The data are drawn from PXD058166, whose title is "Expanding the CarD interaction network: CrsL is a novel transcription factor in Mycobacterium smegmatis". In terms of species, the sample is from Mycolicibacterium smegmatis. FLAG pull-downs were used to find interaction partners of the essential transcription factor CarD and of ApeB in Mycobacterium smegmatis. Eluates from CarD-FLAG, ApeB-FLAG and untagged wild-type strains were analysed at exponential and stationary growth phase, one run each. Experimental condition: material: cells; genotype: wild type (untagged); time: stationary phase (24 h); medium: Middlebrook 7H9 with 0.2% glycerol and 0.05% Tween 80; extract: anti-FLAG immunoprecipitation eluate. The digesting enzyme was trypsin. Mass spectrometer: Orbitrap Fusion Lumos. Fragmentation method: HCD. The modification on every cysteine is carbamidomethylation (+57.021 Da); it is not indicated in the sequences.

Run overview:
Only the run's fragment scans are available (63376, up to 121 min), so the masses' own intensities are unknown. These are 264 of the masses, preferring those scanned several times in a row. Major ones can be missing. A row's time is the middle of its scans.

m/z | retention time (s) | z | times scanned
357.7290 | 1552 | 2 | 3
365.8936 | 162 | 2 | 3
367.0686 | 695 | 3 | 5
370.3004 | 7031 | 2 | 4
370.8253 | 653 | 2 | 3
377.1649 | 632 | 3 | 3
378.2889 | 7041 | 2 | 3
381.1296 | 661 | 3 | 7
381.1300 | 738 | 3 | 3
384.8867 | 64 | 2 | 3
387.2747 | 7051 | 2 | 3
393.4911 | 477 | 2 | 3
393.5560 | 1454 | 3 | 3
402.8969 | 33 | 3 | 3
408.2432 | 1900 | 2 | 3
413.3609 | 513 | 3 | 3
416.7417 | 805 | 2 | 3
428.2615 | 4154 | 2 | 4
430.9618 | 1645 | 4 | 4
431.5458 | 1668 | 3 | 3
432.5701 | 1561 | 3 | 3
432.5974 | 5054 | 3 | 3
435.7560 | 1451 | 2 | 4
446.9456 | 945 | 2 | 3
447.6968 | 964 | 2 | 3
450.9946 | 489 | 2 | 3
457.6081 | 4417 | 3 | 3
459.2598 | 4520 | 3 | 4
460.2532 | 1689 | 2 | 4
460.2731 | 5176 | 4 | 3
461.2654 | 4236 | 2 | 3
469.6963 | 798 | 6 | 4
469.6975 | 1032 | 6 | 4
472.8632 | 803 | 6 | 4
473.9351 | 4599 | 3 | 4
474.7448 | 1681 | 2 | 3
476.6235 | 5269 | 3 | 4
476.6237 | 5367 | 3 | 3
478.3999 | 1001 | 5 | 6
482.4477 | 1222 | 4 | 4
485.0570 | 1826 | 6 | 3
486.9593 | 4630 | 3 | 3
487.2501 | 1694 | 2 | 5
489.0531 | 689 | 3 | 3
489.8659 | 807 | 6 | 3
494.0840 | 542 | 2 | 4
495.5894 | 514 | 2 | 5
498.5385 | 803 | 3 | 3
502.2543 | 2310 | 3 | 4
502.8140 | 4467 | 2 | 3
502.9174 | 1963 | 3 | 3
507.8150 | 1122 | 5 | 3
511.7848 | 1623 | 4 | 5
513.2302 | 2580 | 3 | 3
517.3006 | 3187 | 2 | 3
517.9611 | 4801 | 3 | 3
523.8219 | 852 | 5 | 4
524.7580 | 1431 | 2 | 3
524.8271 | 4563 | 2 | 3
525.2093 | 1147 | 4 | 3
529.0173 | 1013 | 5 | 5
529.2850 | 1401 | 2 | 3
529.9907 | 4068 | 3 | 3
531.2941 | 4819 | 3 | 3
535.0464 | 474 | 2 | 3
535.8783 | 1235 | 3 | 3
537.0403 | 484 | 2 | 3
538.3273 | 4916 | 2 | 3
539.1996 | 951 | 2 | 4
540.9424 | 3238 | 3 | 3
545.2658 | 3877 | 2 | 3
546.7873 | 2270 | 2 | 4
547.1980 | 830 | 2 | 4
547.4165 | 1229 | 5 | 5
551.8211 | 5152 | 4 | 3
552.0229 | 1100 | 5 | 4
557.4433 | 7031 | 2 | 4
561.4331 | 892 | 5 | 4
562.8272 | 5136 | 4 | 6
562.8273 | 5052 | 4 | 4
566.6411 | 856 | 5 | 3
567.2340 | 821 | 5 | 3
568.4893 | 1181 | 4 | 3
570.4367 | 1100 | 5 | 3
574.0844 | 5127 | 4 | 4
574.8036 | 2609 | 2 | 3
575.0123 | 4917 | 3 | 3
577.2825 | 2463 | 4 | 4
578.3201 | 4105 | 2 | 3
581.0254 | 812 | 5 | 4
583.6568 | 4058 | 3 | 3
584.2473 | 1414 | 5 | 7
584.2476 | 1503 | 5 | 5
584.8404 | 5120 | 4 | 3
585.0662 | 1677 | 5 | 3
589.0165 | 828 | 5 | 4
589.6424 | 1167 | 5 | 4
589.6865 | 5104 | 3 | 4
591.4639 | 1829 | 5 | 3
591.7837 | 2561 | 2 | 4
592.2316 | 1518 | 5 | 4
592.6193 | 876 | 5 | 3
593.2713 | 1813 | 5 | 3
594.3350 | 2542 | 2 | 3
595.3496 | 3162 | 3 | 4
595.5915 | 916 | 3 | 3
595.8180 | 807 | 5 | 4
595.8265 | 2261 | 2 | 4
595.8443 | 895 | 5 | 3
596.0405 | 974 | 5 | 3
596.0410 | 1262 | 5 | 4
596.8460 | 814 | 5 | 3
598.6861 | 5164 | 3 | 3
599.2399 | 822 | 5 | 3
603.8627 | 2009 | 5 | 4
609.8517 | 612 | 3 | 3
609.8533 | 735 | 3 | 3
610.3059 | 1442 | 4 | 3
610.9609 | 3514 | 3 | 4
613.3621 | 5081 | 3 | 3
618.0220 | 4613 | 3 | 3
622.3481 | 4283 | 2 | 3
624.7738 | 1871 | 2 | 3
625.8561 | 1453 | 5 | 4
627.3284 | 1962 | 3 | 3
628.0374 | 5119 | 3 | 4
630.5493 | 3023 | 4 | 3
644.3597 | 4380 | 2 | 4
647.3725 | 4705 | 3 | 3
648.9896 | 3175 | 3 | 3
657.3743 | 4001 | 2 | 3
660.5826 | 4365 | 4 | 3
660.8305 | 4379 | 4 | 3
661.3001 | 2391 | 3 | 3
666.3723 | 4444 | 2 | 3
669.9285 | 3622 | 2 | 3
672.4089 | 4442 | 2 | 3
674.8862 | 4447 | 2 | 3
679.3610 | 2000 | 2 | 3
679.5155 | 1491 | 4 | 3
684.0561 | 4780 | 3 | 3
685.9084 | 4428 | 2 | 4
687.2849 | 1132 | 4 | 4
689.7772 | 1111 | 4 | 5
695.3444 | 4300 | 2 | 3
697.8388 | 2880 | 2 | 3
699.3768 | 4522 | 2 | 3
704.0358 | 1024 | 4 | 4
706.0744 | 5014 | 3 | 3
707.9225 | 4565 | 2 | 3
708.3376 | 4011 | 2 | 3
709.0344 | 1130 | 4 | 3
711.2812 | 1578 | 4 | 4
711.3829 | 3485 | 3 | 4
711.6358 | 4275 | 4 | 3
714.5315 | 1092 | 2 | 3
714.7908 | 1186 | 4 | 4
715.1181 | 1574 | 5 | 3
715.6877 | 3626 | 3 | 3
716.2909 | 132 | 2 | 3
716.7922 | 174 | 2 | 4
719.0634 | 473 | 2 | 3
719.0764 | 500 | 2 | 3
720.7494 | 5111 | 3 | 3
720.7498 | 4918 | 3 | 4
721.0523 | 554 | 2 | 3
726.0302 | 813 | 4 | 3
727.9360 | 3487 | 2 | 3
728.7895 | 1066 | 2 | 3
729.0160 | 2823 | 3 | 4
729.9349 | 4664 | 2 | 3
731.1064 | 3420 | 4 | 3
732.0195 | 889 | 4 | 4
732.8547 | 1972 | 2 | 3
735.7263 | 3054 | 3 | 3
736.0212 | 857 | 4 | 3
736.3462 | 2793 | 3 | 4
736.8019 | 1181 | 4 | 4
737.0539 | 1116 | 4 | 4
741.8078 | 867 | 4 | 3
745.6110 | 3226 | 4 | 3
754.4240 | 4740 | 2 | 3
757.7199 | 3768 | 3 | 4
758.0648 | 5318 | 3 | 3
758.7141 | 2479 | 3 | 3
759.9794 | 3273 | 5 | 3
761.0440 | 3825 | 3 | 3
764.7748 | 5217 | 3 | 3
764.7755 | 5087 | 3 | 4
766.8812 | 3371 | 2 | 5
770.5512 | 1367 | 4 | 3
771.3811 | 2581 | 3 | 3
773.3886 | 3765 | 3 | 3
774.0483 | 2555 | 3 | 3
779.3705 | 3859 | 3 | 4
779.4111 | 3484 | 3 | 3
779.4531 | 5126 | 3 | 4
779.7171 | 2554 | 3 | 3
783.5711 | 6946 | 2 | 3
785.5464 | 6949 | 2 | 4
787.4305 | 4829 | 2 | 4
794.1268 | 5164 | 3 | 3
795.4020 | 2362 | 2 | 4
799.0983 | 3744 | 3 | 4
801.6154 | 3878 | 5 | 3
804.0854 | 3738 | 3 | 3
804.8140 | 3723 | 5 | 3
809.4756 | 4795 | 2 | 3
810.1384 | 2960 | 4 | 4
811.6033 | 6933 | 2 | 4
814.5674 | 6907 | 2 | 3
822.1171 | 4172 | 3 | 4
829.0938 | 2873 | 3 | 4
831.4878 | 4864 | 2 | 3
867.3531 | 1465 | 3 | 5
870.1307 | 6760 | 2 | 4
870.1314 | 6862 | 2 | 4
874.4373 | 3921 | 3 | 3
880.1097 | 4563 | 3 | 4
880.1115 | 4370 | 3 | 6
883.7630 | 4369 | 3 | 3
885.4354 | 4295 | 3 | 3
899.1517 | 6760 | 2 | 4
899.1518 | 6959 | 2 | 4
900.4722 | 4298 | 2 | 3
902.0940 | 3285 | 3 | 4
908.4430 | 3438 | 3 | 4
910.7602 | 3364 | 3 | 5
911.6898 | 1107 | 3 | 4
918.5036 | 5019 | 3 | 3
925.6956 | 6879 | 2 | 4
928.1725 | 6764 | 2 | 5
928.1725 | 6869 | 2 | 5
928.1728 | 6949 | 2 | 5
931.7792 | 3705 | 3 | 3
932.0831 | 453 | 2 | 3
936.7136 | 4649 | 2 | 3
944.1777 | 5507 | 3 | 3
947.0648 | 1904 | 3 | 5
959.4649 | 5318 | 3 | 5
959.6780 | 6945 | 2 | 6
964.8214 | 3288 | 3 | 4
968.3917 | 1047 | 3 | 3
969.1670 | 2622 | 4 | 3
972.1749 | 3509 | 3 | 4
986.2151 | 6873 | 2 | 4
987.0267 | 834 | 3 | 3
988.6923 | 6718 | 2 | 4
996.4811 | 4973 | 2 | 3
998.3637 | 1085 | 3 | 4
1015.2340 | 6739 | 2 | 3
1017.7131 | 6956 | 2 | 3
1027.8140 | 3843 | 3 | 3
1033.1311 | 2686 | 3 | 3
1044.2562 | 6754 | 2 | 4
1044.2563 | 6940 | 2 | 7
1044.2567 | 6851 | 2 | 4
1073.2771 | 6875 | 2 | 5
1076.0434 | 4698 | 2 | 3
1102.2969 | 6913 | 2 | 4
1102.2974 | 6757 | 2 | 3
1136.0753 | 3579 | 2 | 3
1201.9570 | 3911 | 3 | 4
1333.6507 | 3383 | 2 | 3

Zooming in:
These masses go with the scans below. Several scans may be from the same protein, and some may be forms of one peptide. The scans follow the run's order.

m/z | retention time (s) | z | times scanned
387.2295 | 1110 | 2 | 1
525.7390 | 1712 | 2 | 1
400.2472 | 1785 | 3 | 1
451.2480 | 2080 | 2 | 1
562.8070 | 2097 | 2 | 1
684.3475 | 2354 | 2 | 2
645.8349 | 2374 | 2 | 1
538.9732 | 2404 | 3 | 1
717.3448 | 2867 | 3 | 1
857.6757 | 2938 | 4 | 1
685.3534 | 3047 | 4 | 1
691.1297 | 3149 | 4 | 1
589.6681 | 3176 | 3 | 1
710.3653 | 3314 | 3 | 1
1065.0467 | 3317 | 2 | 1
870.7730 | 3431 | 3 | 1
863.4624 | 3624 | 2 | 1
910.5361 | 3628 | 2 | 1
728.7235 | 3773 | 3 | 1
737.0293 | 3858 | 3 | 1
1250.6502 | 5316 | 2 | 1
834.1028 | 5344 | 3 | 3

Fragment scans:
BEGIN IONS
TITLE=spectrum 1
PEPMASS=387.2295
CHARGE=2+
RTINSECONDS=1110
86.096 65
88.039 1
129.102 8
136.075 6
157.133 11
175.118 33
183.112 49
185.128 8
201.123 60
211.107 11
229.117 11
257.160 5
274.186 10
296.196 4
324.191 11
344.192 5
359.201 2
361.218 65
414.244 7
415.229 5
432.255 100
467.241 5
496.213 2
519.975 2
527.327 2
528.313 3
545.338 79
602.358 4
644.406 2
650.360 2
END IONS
Sequence: EVLASVR
Estimated confidence: firm
Explained peaks: {"86.096": "imm L/I", "157.133": "LA-CO internal", "175.118": "y1", "185.128": "LA internal", "201.123": "a2", "211.107": "b2-H2O", "229.117": "b2", "257.160": "y2-NH3", "274.186": "y2", "324.191": "b3-H2O", "344.192": "y3-NH3", "361.218": "y3", "414.244": "y4-H2O", "415.229": "y4-NH3", "432.255": "y4", "527.327": "y5-H2O", "528.313": "y5-NH3", "545.338": "y5", "644.406": "y6"}

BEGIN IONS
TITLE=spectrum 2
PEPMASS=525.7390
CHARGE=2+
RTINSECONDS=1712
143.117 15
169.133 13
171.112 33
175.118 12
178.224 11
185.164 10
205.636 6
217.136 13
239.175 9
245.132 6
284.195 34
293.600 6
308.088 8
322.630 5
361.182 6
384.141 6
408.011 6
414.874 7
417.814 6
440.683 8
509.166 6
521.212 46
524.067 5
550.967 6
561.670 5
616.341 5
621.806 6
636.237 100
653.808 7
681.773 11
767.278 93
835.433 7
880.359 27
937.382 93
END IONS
Sequence: IGLMDCGER
Estimated confidence: firm
Explained peaks: {"143.117": "a2", "171.112": "b2", "175.118": "y1", "217.136": "LM-CO internal", "245.132": "LM internal", "284.195": "b3", "361.182": "y3", "384.141": "y6++", "440.683": "y7++", "521.212": "y4", "636.237": "y5", "767.278": "y6", "880.359": "y7", "937.382": "y8"}

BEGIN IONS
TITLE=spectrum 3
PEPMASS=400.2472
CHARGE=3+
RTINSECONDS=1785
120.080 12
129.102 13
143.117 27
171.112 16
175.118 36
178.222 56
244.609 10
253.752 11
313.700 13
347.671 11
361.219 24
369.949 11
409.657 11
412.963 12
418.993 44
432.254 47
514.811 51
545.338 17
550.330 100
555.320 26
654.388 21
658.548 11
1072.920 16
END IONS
Against scan 1, the neutral mass is about 425.28 Da heavier. The peaks in common include that scan's y1, y3, y4 and y5. Shifted by that mass: that scan's b2 to 654.388 (b6 here).
Sequence: VAVREVLASVR
Estimated confidence: firm
Explained peaks: {"143.117": "a2", "171.112": "b2", "175.118": "y1", "313.700": "y6-H2O++", "361.219": "y3", "432.254": "y4", "514.811": "y9++", "545.338": "y5", "550.330": "y10++", "555.320": "b5", "654.388": "b6"}

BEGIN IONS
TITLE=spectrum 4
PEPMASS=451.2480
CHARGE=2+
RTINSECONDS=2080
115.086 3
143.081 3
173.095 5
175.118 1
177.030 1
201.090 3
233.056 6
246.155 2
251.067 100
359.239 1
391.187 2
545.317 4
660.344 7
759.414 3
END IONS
Sequence: AAVDWIAR
Estimated confidence: firm
Explained peaks: {"115.086": "a2", "143.081": "b2", "175.118": "y1", "246.155": "y2", "359.239": "y3", "545.317": "y4", "660.344": "y5", "759.414": "y6"}

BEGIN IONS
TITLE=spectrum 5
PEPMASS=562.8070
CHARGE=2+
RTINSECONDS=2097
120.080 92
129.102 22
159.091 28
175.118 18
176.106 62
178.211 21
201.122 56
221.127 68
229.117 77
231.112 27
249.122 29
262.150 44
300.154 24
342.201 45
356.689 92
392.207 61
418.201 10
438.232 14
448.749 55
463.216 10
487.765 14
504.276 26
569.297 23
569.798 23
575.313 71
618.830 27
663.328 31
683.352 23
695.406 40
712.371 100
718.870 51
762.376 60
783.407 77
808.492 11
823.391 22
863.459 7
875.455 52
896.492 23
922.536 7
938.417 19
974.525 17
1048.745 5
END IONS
Sequence: DLLAHALESR
Estimated confidence: firm
Explained peaks: {"175.118": "y1", "201.122": "a2", "229.117": "b2", "262.150": "y2", "342.201": "b3", "356.689": "y6++", "392.207": "y7++", "448.749": "y8++", "504.276": "y4", "575.313": "y5", "712.371": "y6", "783.407": "y7", "863.459": "b8", "896.492": "y8"}
Probably mixed in: GELKVPAINVNDSVTK, 3+, precursor 561.98. Ions: b3 300.154, y6 663.328, b7 695.406, b8 808.492, b9 922.536

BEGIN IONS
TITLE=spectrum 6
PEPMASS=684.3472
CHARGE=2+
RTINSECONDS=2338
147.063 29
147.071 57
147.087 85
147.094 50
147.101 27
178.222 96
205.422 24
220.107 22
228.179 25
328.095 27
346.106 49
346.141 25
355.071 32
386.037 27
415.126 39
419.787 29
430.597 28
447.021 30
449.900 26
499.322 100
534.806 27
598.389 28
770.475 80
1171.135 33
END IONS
Sequence: ESM[Oxidation]SFTAVPAALK
Estimated confidence: good
Explained peaks: {"346.106": "b3-H2O", "499.322": "y5", "598.389": "y6", "770.475": "y8"}

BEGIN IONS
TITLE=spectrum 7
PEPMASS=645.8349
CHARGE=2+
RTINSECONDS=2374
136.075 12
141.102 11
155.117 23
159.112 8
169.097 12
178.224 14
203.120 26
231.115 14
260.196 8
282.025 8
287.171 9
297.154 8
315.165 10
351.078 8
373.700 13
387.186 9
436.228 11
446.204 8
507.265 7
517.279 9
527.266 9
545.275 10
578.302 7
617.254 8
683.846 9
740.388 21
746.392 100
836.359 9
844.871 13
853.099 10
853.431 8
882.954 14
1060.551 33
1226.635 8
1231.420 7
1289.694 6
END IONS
Sequence: VMSGGLPAAAFGGR
Estimated confidence: good
Explained peaks: {"141.102": "PA-CO internal", "169.097": "PA internal", "203.120": "a2", "231.115": "b2", "315.165": "SGGL internal", "373.700": "y8++", "436.228": "y4", "507.265": "y5", "517.279": "a6", "527.266": "b6-H2O", "545.275": "b6", "578.302": "y6", "746.392": "y8", "1060.551": "y12"}

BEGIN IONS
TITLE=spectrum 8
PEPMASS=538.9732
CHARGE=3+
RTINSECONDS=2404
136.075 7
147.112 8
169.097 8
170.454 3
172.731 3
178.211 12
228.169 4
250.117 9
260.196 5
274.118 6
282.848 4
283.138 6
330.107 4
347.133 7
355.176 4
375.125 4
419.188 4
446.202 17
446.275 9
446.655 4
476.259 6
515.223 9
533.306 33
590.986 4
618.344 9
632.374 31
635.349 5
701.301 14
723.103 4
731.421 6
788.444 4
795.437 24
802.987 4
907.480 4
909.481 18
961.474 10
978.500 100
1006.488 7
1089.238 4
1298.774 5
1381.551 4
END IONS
Sequence: VAIVTGANTGLGLETAK
Estimated confidence: good
Explained peaks: {"147.112": "y1", "533.306": "precursor-NH3+++", "618.344": "y6", "731.421": "y7", "788.444": "y8"}

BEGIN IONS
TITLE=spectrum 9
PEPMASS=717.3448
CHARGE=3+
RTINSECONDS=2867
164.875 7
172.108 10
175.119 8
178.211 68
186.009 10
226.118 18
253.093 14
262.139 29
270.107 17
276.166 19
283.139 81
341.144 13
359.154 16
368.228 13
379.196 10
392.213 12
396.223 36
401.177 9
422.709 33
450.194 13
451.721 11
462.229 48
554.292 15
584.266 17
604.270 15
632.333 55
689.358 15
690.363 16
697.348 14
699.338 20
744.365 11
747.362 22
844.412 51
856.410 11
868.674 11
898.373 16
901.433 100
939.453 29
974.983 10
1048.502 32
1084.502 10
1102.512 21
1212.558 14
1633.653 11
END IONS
Sequence: AATDPGALGGQYFGPDGIGETR
Estimated confidence: firm
Explained peaks: {"175.119": "y1", "226.118": "b3-H2O", "270.107": "DPG internal", "276.166": "y2", "341.144": "b4-H2O", "359.154": "b4", "396.223": "PGALG internal", "422.709": "y8++", "462.229": "y4", "584.266": "b7", "632.333": "y6", "697.348": "b8", "747.362": "y7", "844.412": "y8", "901.433": "y9", "939.453": "b11", "1048.502": "y10", "1084.502": "b12-H2O", "1102.512": "b12"}

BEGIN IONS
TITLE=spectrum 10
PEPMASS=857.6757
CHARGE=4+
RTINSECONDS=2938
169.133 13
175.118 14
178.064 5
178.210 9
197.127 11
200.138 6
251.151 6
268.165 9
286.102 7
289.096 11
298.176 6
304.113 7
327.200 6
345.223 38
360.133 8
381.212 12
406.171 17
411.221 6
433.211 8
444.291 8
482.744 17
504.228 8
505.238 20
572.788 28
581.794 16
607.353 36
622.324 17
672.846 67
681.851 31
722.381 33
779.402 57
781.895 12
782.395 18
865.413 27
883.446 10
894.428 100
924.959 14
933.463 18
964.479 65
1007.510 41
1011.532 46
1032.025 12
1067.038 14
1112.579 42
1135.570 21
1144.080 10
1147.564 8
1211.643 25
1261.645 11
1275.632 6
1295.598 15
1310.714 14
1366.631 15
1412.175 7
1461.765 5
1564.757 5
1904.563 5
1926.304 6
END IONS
Sequence: HLIRDDDVPTVTVTSDTPVACQIDGDYVGLR
Estimated confidence: firm
Explained peaks: {"169.133": "VP-CO internal", "175.118": "y1", "197.127": "VP internal", "251.151": "b2", "268.165": "PVA internal", "286.102": "TSD-H2O internal", "289.096": "CQ internal", "298.176": "VPT internal", "304.113": "TSD internal", "345.223": "y3", "360.133": "ACQ internal", "433.211": "b7++", "444.291": "y4", "482.744": "b8++", "572.788": "b10-H2O++", "581.794": "b10++", "607.353": "y5", "622.324": "b11-H2O++", "672.846": "b12-H2O++", "681.851": "b12++", "722.381": "y6", "779.402": "y7", "865.413": "b7", "894.428": "y8", "933.463": "b17++", "964.479": "b8", "1007.510": "y9", "1067.038": "b20++", "1135.570": "y10", "1261.645": "b11", "1295.598": "y11", "1366.631": "y12", "1461.765": "b13"}
Probably mixed in: NYQVVTPTAWNIGPR, 2+, precursor 858.44. Ions: b3 406.171, b4 505.238, y9 1011.532, y10 1112.579, y11 1211.643, y12 1310.714

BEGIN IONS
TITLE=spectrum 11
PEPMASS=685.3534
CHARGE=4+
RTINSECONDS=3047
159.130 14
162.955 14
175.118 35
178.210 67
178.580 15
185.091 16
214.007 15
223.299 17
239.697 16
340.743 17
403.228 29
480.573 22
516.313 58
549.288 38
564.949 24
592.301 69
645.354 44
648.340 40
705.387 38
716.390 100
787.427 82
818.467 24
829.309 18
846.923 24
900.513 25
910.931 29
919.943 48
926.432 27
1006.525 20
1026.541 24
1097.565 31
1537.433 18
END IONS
Sequence: KVAEHGLSFGAPTPSETELAAEIIDR
Estimated confidence: good
Explained peaks: {"175.118": "y1", "185.091": "PS internal", "403.228": "y3", "516.313": "y4", "549.288": "b11++", "645.354": "y5", "648.340": "b13++", "716.390": "y6", "787.427": "y7", "900.513": "y8", "910.931": "b18-H2O++", "919.943": "b18++", "1026.541": "b10", "1097.565": "b11"}
Probably mixed in: GGFTGMLLGSVSSR, 2+, precursor 684.85. Ions: y6 592.301, y7 705.387, y8 818.467, y10 1006.525

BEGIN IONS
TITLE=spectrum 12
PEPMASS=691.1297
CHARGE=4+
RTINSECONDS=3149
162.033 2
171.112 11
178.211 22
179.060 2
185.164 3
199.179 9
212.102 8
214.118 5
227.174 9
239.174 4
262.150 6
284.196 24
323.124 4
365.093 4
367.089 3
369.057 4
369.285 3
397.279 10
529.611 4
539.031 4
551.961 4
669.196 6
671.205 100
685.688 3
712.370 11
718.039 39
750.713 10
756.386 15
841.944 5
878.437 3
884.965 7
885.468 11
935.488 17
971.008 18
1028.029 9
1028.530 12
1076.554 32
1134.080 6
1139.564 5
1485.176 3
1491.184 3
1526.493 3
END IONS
Sequence: AVLIVNPNATSTTAAGRDLLAHALESR
Estimated confidence: good
Explained peaks: {"171.112": "b2", "199.179": "LI-CO internal", "212.102": "NP internal", "214.118": "VN internal", "227.174": "LI internal", "262.150": "y2", "284.196": "b3", "369.285": "a4", "397.279": "b4", "685.688": "y20+++", "712.370": "y6", "718.039": "y21+++", "884.965": "y17++", "885.468": "y17++ M+1", "935.488": "y18++", "971.008": "y19++", "1028.029": "y20++", "1028.530": "y20++ M+1", "1076.554": "y21++"}

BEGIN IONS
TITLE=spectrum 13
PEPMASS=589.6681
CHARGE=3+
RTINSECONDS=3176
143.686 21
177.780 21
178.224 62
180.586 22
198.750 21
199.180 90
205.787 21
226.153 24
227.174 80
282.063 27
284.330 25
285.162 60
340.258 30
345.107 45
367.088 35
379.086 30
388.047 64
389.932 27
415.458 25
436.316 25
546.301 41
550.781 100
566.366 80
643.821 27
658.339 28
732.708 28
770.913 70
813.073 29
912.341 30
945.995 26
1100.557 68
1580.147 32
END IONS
Sequence: LIILDVPDDKIDELR
Estimated confidence: tentative
Explained peaks: {"199.180": "a2", "227.174": "b2", "340.258": "b3", "550.781": "y9++", "770.913": "y13++", "1100.557": "y9"}

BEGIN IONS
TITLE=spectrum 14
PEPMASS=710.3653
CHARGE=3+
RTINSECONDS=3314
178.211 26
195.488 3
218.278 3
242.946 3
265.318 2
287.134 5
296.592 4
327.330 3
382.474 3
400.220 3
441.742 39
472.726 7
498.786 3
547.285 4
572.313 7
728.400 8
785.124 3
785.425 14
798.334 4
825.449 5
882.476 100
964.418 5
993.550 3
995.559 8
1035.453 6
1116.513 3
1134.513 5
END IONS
Sequence: SAQLFADACAVIPGGVNSPVR
Estimated confidence: firm
Explained peaks: {"287.134": "b3", "400.220": "b4", "441.742": "y9++", "547.285": "b5", "572.313": "y5", "728.400": "y7", "785.425": "y8", "882.476": "y9", "964.418": "b9", "995.559": "y10", "1035.453": "b10", "1116.513": "b11-H2O", "1134.513": "b11"}

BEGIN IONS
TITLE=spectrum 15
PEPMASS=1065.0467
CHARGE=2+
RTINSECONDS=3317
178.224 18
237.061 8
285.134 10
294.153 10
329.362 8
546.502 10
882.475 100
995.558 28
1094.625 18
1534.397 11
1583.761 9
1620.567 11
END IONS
Sequence: SAQLFADACAVIPGGVNSPVR
Estimated confidence: tentative
Explained peaks: {"882.475": "y9", "995.558": "y10", "1094.625": "y11"}

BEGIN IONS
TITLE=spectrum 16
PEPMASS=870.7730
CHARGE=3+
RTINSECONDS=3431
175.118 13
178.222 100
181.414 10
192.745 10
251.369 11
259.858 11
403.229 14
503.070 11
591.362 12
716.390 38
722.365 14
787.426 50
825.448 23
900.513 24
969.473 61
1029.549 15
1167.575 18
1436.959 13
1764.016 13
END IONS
Against scan 11, the neutral mass is about 128.09 Da lighter. Recurring here: that scan's y1, y3, y6, y7 and y8. Shifted by that mass: scan 11's b11 to 969.473 (b10 here).
Sequence: VAEHGLSFGAPTPSETELAAEIIDR
Estimated confidence: good
Explained peaks: {"175.118": "y1", "403.229": "y3", "716.390": "y6", "722.365": "y13++", "787.426": "y7", "900.513": "y8", "969.473": "b10", "1029.549": "y9", "1167.575": "b12"}

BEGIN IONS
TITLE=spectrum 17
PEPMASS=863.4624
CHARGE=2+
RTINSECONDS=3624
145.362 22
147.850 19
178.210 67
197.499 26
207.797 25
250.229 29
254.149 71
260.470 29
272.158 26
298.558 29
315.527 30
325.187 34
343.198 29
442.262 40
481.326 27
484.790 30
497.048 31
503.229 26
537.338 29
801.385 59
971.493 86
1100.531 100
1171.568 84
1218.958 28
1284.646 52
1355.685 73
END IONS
Sequence: ATVVALAEGLQTSFYR
Estimated confidence: good
Explained peaks: {"254.149": "b3-H2O", "272.158": "b3", "325.187": "LQT-H2O internal", "343.198": "LQT internal", "442.262": "b5", "537.338": "b6-H2O", "801.385": "y6", "971.493": "y8", "1100.531": "y9", "1171.568": "y10", "1284.646": "y11", "1355.685": "y12"}

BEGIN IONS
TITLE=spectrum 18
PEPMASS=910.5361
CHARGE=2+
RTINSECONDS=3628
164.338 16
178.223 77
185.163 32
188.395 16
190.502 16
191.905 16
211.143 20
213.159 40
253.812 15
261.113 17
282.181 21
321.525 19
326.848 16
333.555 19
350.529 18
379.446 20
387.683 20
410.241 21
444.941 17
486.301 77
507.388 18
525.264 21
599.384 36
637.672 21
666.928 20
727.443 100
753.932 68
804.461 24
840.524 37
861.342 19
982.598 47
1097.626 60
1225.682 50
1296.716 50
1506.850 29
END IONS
Sequence: LVTPLAQDAALGALPTLR
Estimated confidence: firm
Explained peaks: {"185.163": "a2", "211.143": "PL internal", "213.159": "b2", "282.181": "PLA internal", "486.301": "y4", "525.264": "PLAQD internal", "599.384": "y5", "727.443": "y7", "753.932": "y15++", "804.461": "y16++", "840.524": "y8", "982.598": "y10", "1097.626": "y11", "1225.682": "y12", "1296.716": "y13", "1506.850": "y15"}

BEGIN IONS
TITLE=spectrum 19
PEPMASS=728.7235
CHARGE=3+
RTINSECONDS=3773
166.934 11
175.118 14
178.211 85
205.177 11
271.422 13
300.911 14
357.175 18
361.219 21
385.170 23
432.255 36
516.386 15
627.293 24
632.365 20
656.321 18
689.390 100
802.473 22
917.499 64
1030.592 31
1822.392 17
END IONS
Sequence: SAPTADLELQQLDLGSLASVR
Estimated confidence: firm
Explained peaks: {"175.118": "y1", "357.175": "b4", "361.219": "y3", "385.170": "PTAD internal", "432.255": "y4", "627.293": "PTADLE internal", "632.365": "y6", "656.321": "b7", "689.390": "y7", "802.473": "y8", "917.499": "y9", "1030.592": "y10"}

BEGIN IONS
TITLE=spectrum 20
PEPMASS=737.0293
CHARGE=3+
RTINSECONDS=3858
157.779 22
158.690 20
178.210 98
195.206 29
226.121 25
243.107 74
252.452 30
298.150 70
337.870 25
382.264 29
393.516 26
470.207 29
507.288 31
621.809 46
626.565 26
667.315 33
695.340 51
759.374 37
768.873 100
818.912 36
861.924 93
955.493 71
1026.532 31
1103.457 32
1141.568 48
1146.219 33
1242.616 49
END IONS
Sequence: AGNMLSVFFTDAPVHDFAAAK
Estimated confidence: firm
Explained peaks: {"243.107": "b3", "470.207": "b5-NH3", "507.288": "y5", "621.809": "y12++", "667.315": "PVHDFA internal", "695.340": "y13++", "759.374": "y7", "768.873": "y14++", "861.924": "y16++", "955.493": "y9", "1026.532": "y10", "1141.568": "y11", "1242.616": "y12"}

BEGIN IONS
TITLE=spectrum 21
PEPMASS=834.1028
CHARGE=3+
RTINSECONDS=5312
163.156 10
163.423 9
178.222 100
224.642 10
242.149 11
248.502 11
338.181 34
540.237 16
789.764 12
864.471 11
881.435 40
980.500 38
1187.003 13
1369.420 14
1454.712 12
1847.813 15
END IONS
Sequence: ALGISPDPIEATNQLVDLLSDYR
Estimated confidence: good
Explained peaks: {"242.149": "b3", "338.181": "y2", "540.237": "y4", "864.471": "b9", "881.435": "y7", "980.500": "y8"}

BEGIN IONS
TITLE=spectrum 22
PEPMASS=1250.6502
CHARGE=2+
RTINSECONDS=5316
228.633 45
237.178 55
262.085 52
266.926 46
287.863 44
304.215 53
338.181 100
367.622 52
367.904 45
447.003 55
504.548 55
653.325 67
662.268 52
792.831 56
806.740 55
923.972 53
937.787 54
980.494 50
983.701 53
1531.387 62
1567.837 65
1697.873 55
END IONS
Sequence: ALGISPDPIEATNQLVDLLSDYR
Estimated confidence: tentative
Explained peaks: {"338.181": "y2", "653.325": "y5", "923.972": "y16++", "980.494": "y8"}

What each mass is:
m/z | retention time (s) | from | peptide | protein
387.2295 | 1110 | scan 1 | EVLASVR | Diacylglycerol kinase catalytic region (I7G5B6)
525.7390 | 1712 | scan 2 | IGLMDCGER | Diacylglycerol kinase catalytic region (I7G5B6)
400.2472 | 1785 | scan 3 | VAVREVLASVR | Diacylglycerol kinase catalytic region (I7G5B6)
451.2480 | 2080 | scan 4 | AAVDWIAR | Short-chain dehydrogenase/reductase SDR (I7FX58)
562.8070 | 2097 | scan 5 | DLLAHALESR | Diacylglycerol kinase catalytic region (I7G5B6)
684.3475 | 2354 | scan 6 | ESM[Oxidation]SFTAVPAALK | Diacylglycerol kinase catalytic region (I7G5B6)
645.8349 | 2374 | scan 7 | VMSGGLPAAAFGGR | hemL
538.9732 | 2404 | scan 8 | VAIVTGANTGLGLETAK | Short-chain dehydrogenase/reductase SDR (I7FX58)
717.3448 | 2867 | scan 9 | AATDPGALGGQYFGPDGIGETR | Short-chain dehydrogenase/reductase SDR (I7FX58)
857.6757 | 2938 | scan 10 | HLIRDDDVPTVTVTSDTPVACQIDGDYVGLR | Diacylglycerol kinase catalytic region (I7G5B6)
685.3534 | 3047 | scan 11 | KVAEHGLSFGAPTPSETELAAEIIDR | hemL
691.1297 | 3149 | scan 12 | AVLIVNPNATSTTAAGRDLLAHALESR | Diacylglycerol kinase catalytic region (I7G5B6)
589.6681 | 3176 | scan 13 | LIILDVPDDKIDELR (uncertain) | assimilatory sulfite reductase (ferredoxin) (I7FQ98), if the peptide is right
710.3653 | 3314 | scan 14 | SAQLFADACAVIPGGVNSPVR | hemL
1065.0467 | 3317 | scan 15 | SAQLFADACAVIPGGVNSPVR (uncertain) | hemL, if the peptide is right
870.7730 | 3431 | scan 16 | VAEHGLSFGAPTPSETELAAEIIDR | hemL
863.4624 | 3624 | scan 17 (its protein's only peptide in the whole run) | ATVVALAEGLQTSFYR | O-methyltransferase, putative (A0R2N1) (rests on one peptide)
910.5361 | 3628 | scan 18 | LVTPLAQDAALGALPTLR | Short-chain dehydrogenase/reductase SDR (I7FX58)
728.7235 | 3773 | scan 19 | SAPTADLELQQLDLGSLASVR | Short-chain dehydrogenase/reductase SDR (I7FX58)
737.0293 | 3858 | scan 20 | AGNMLSVFFTDAPVHDFAAAK | hemL
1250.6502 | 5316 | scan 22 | ALGISPDPIEATNQLVDLLSDYR (uncertain) | Diacylglycerol kinase catalytic region (I7G5B6), if the peptide is right
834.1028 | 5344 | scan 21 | ALGISPDPIEATNQLVDLLSDYR | Diacylglycerol kinase catalytic region (I7G5B6)

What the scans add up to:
- Scans 1, 2, 3, 5, 6, 10, 12 and 21: 8 peptides of Diacylglycerol kinase catalytic region (MSMEI_1879, I7G5B6). These scans cover residues 3-29, 104-126, 134-142, 178-188 and 268-311 of its 320 residues. Scan 22 may belong here too.
- Scans 4, 8, 9, 18 and 19: 5 peptides of Short-chain dehydrogenase/reductase SDR (MSMEI_0857, I7FX58). These scans cover residues 16-32, 53-81 and 224-263 of its 305 residues.
- Scans 7, 11, 14, 16 and 20: 5 peptides of Glutamate-1-semialdehyde 2,1-aminomutase (hemL, A0QR33). These scans cover residues 22-42, 95-120, 284-297 and 368-388 of its 451 residues. Scan 15 may belong here too.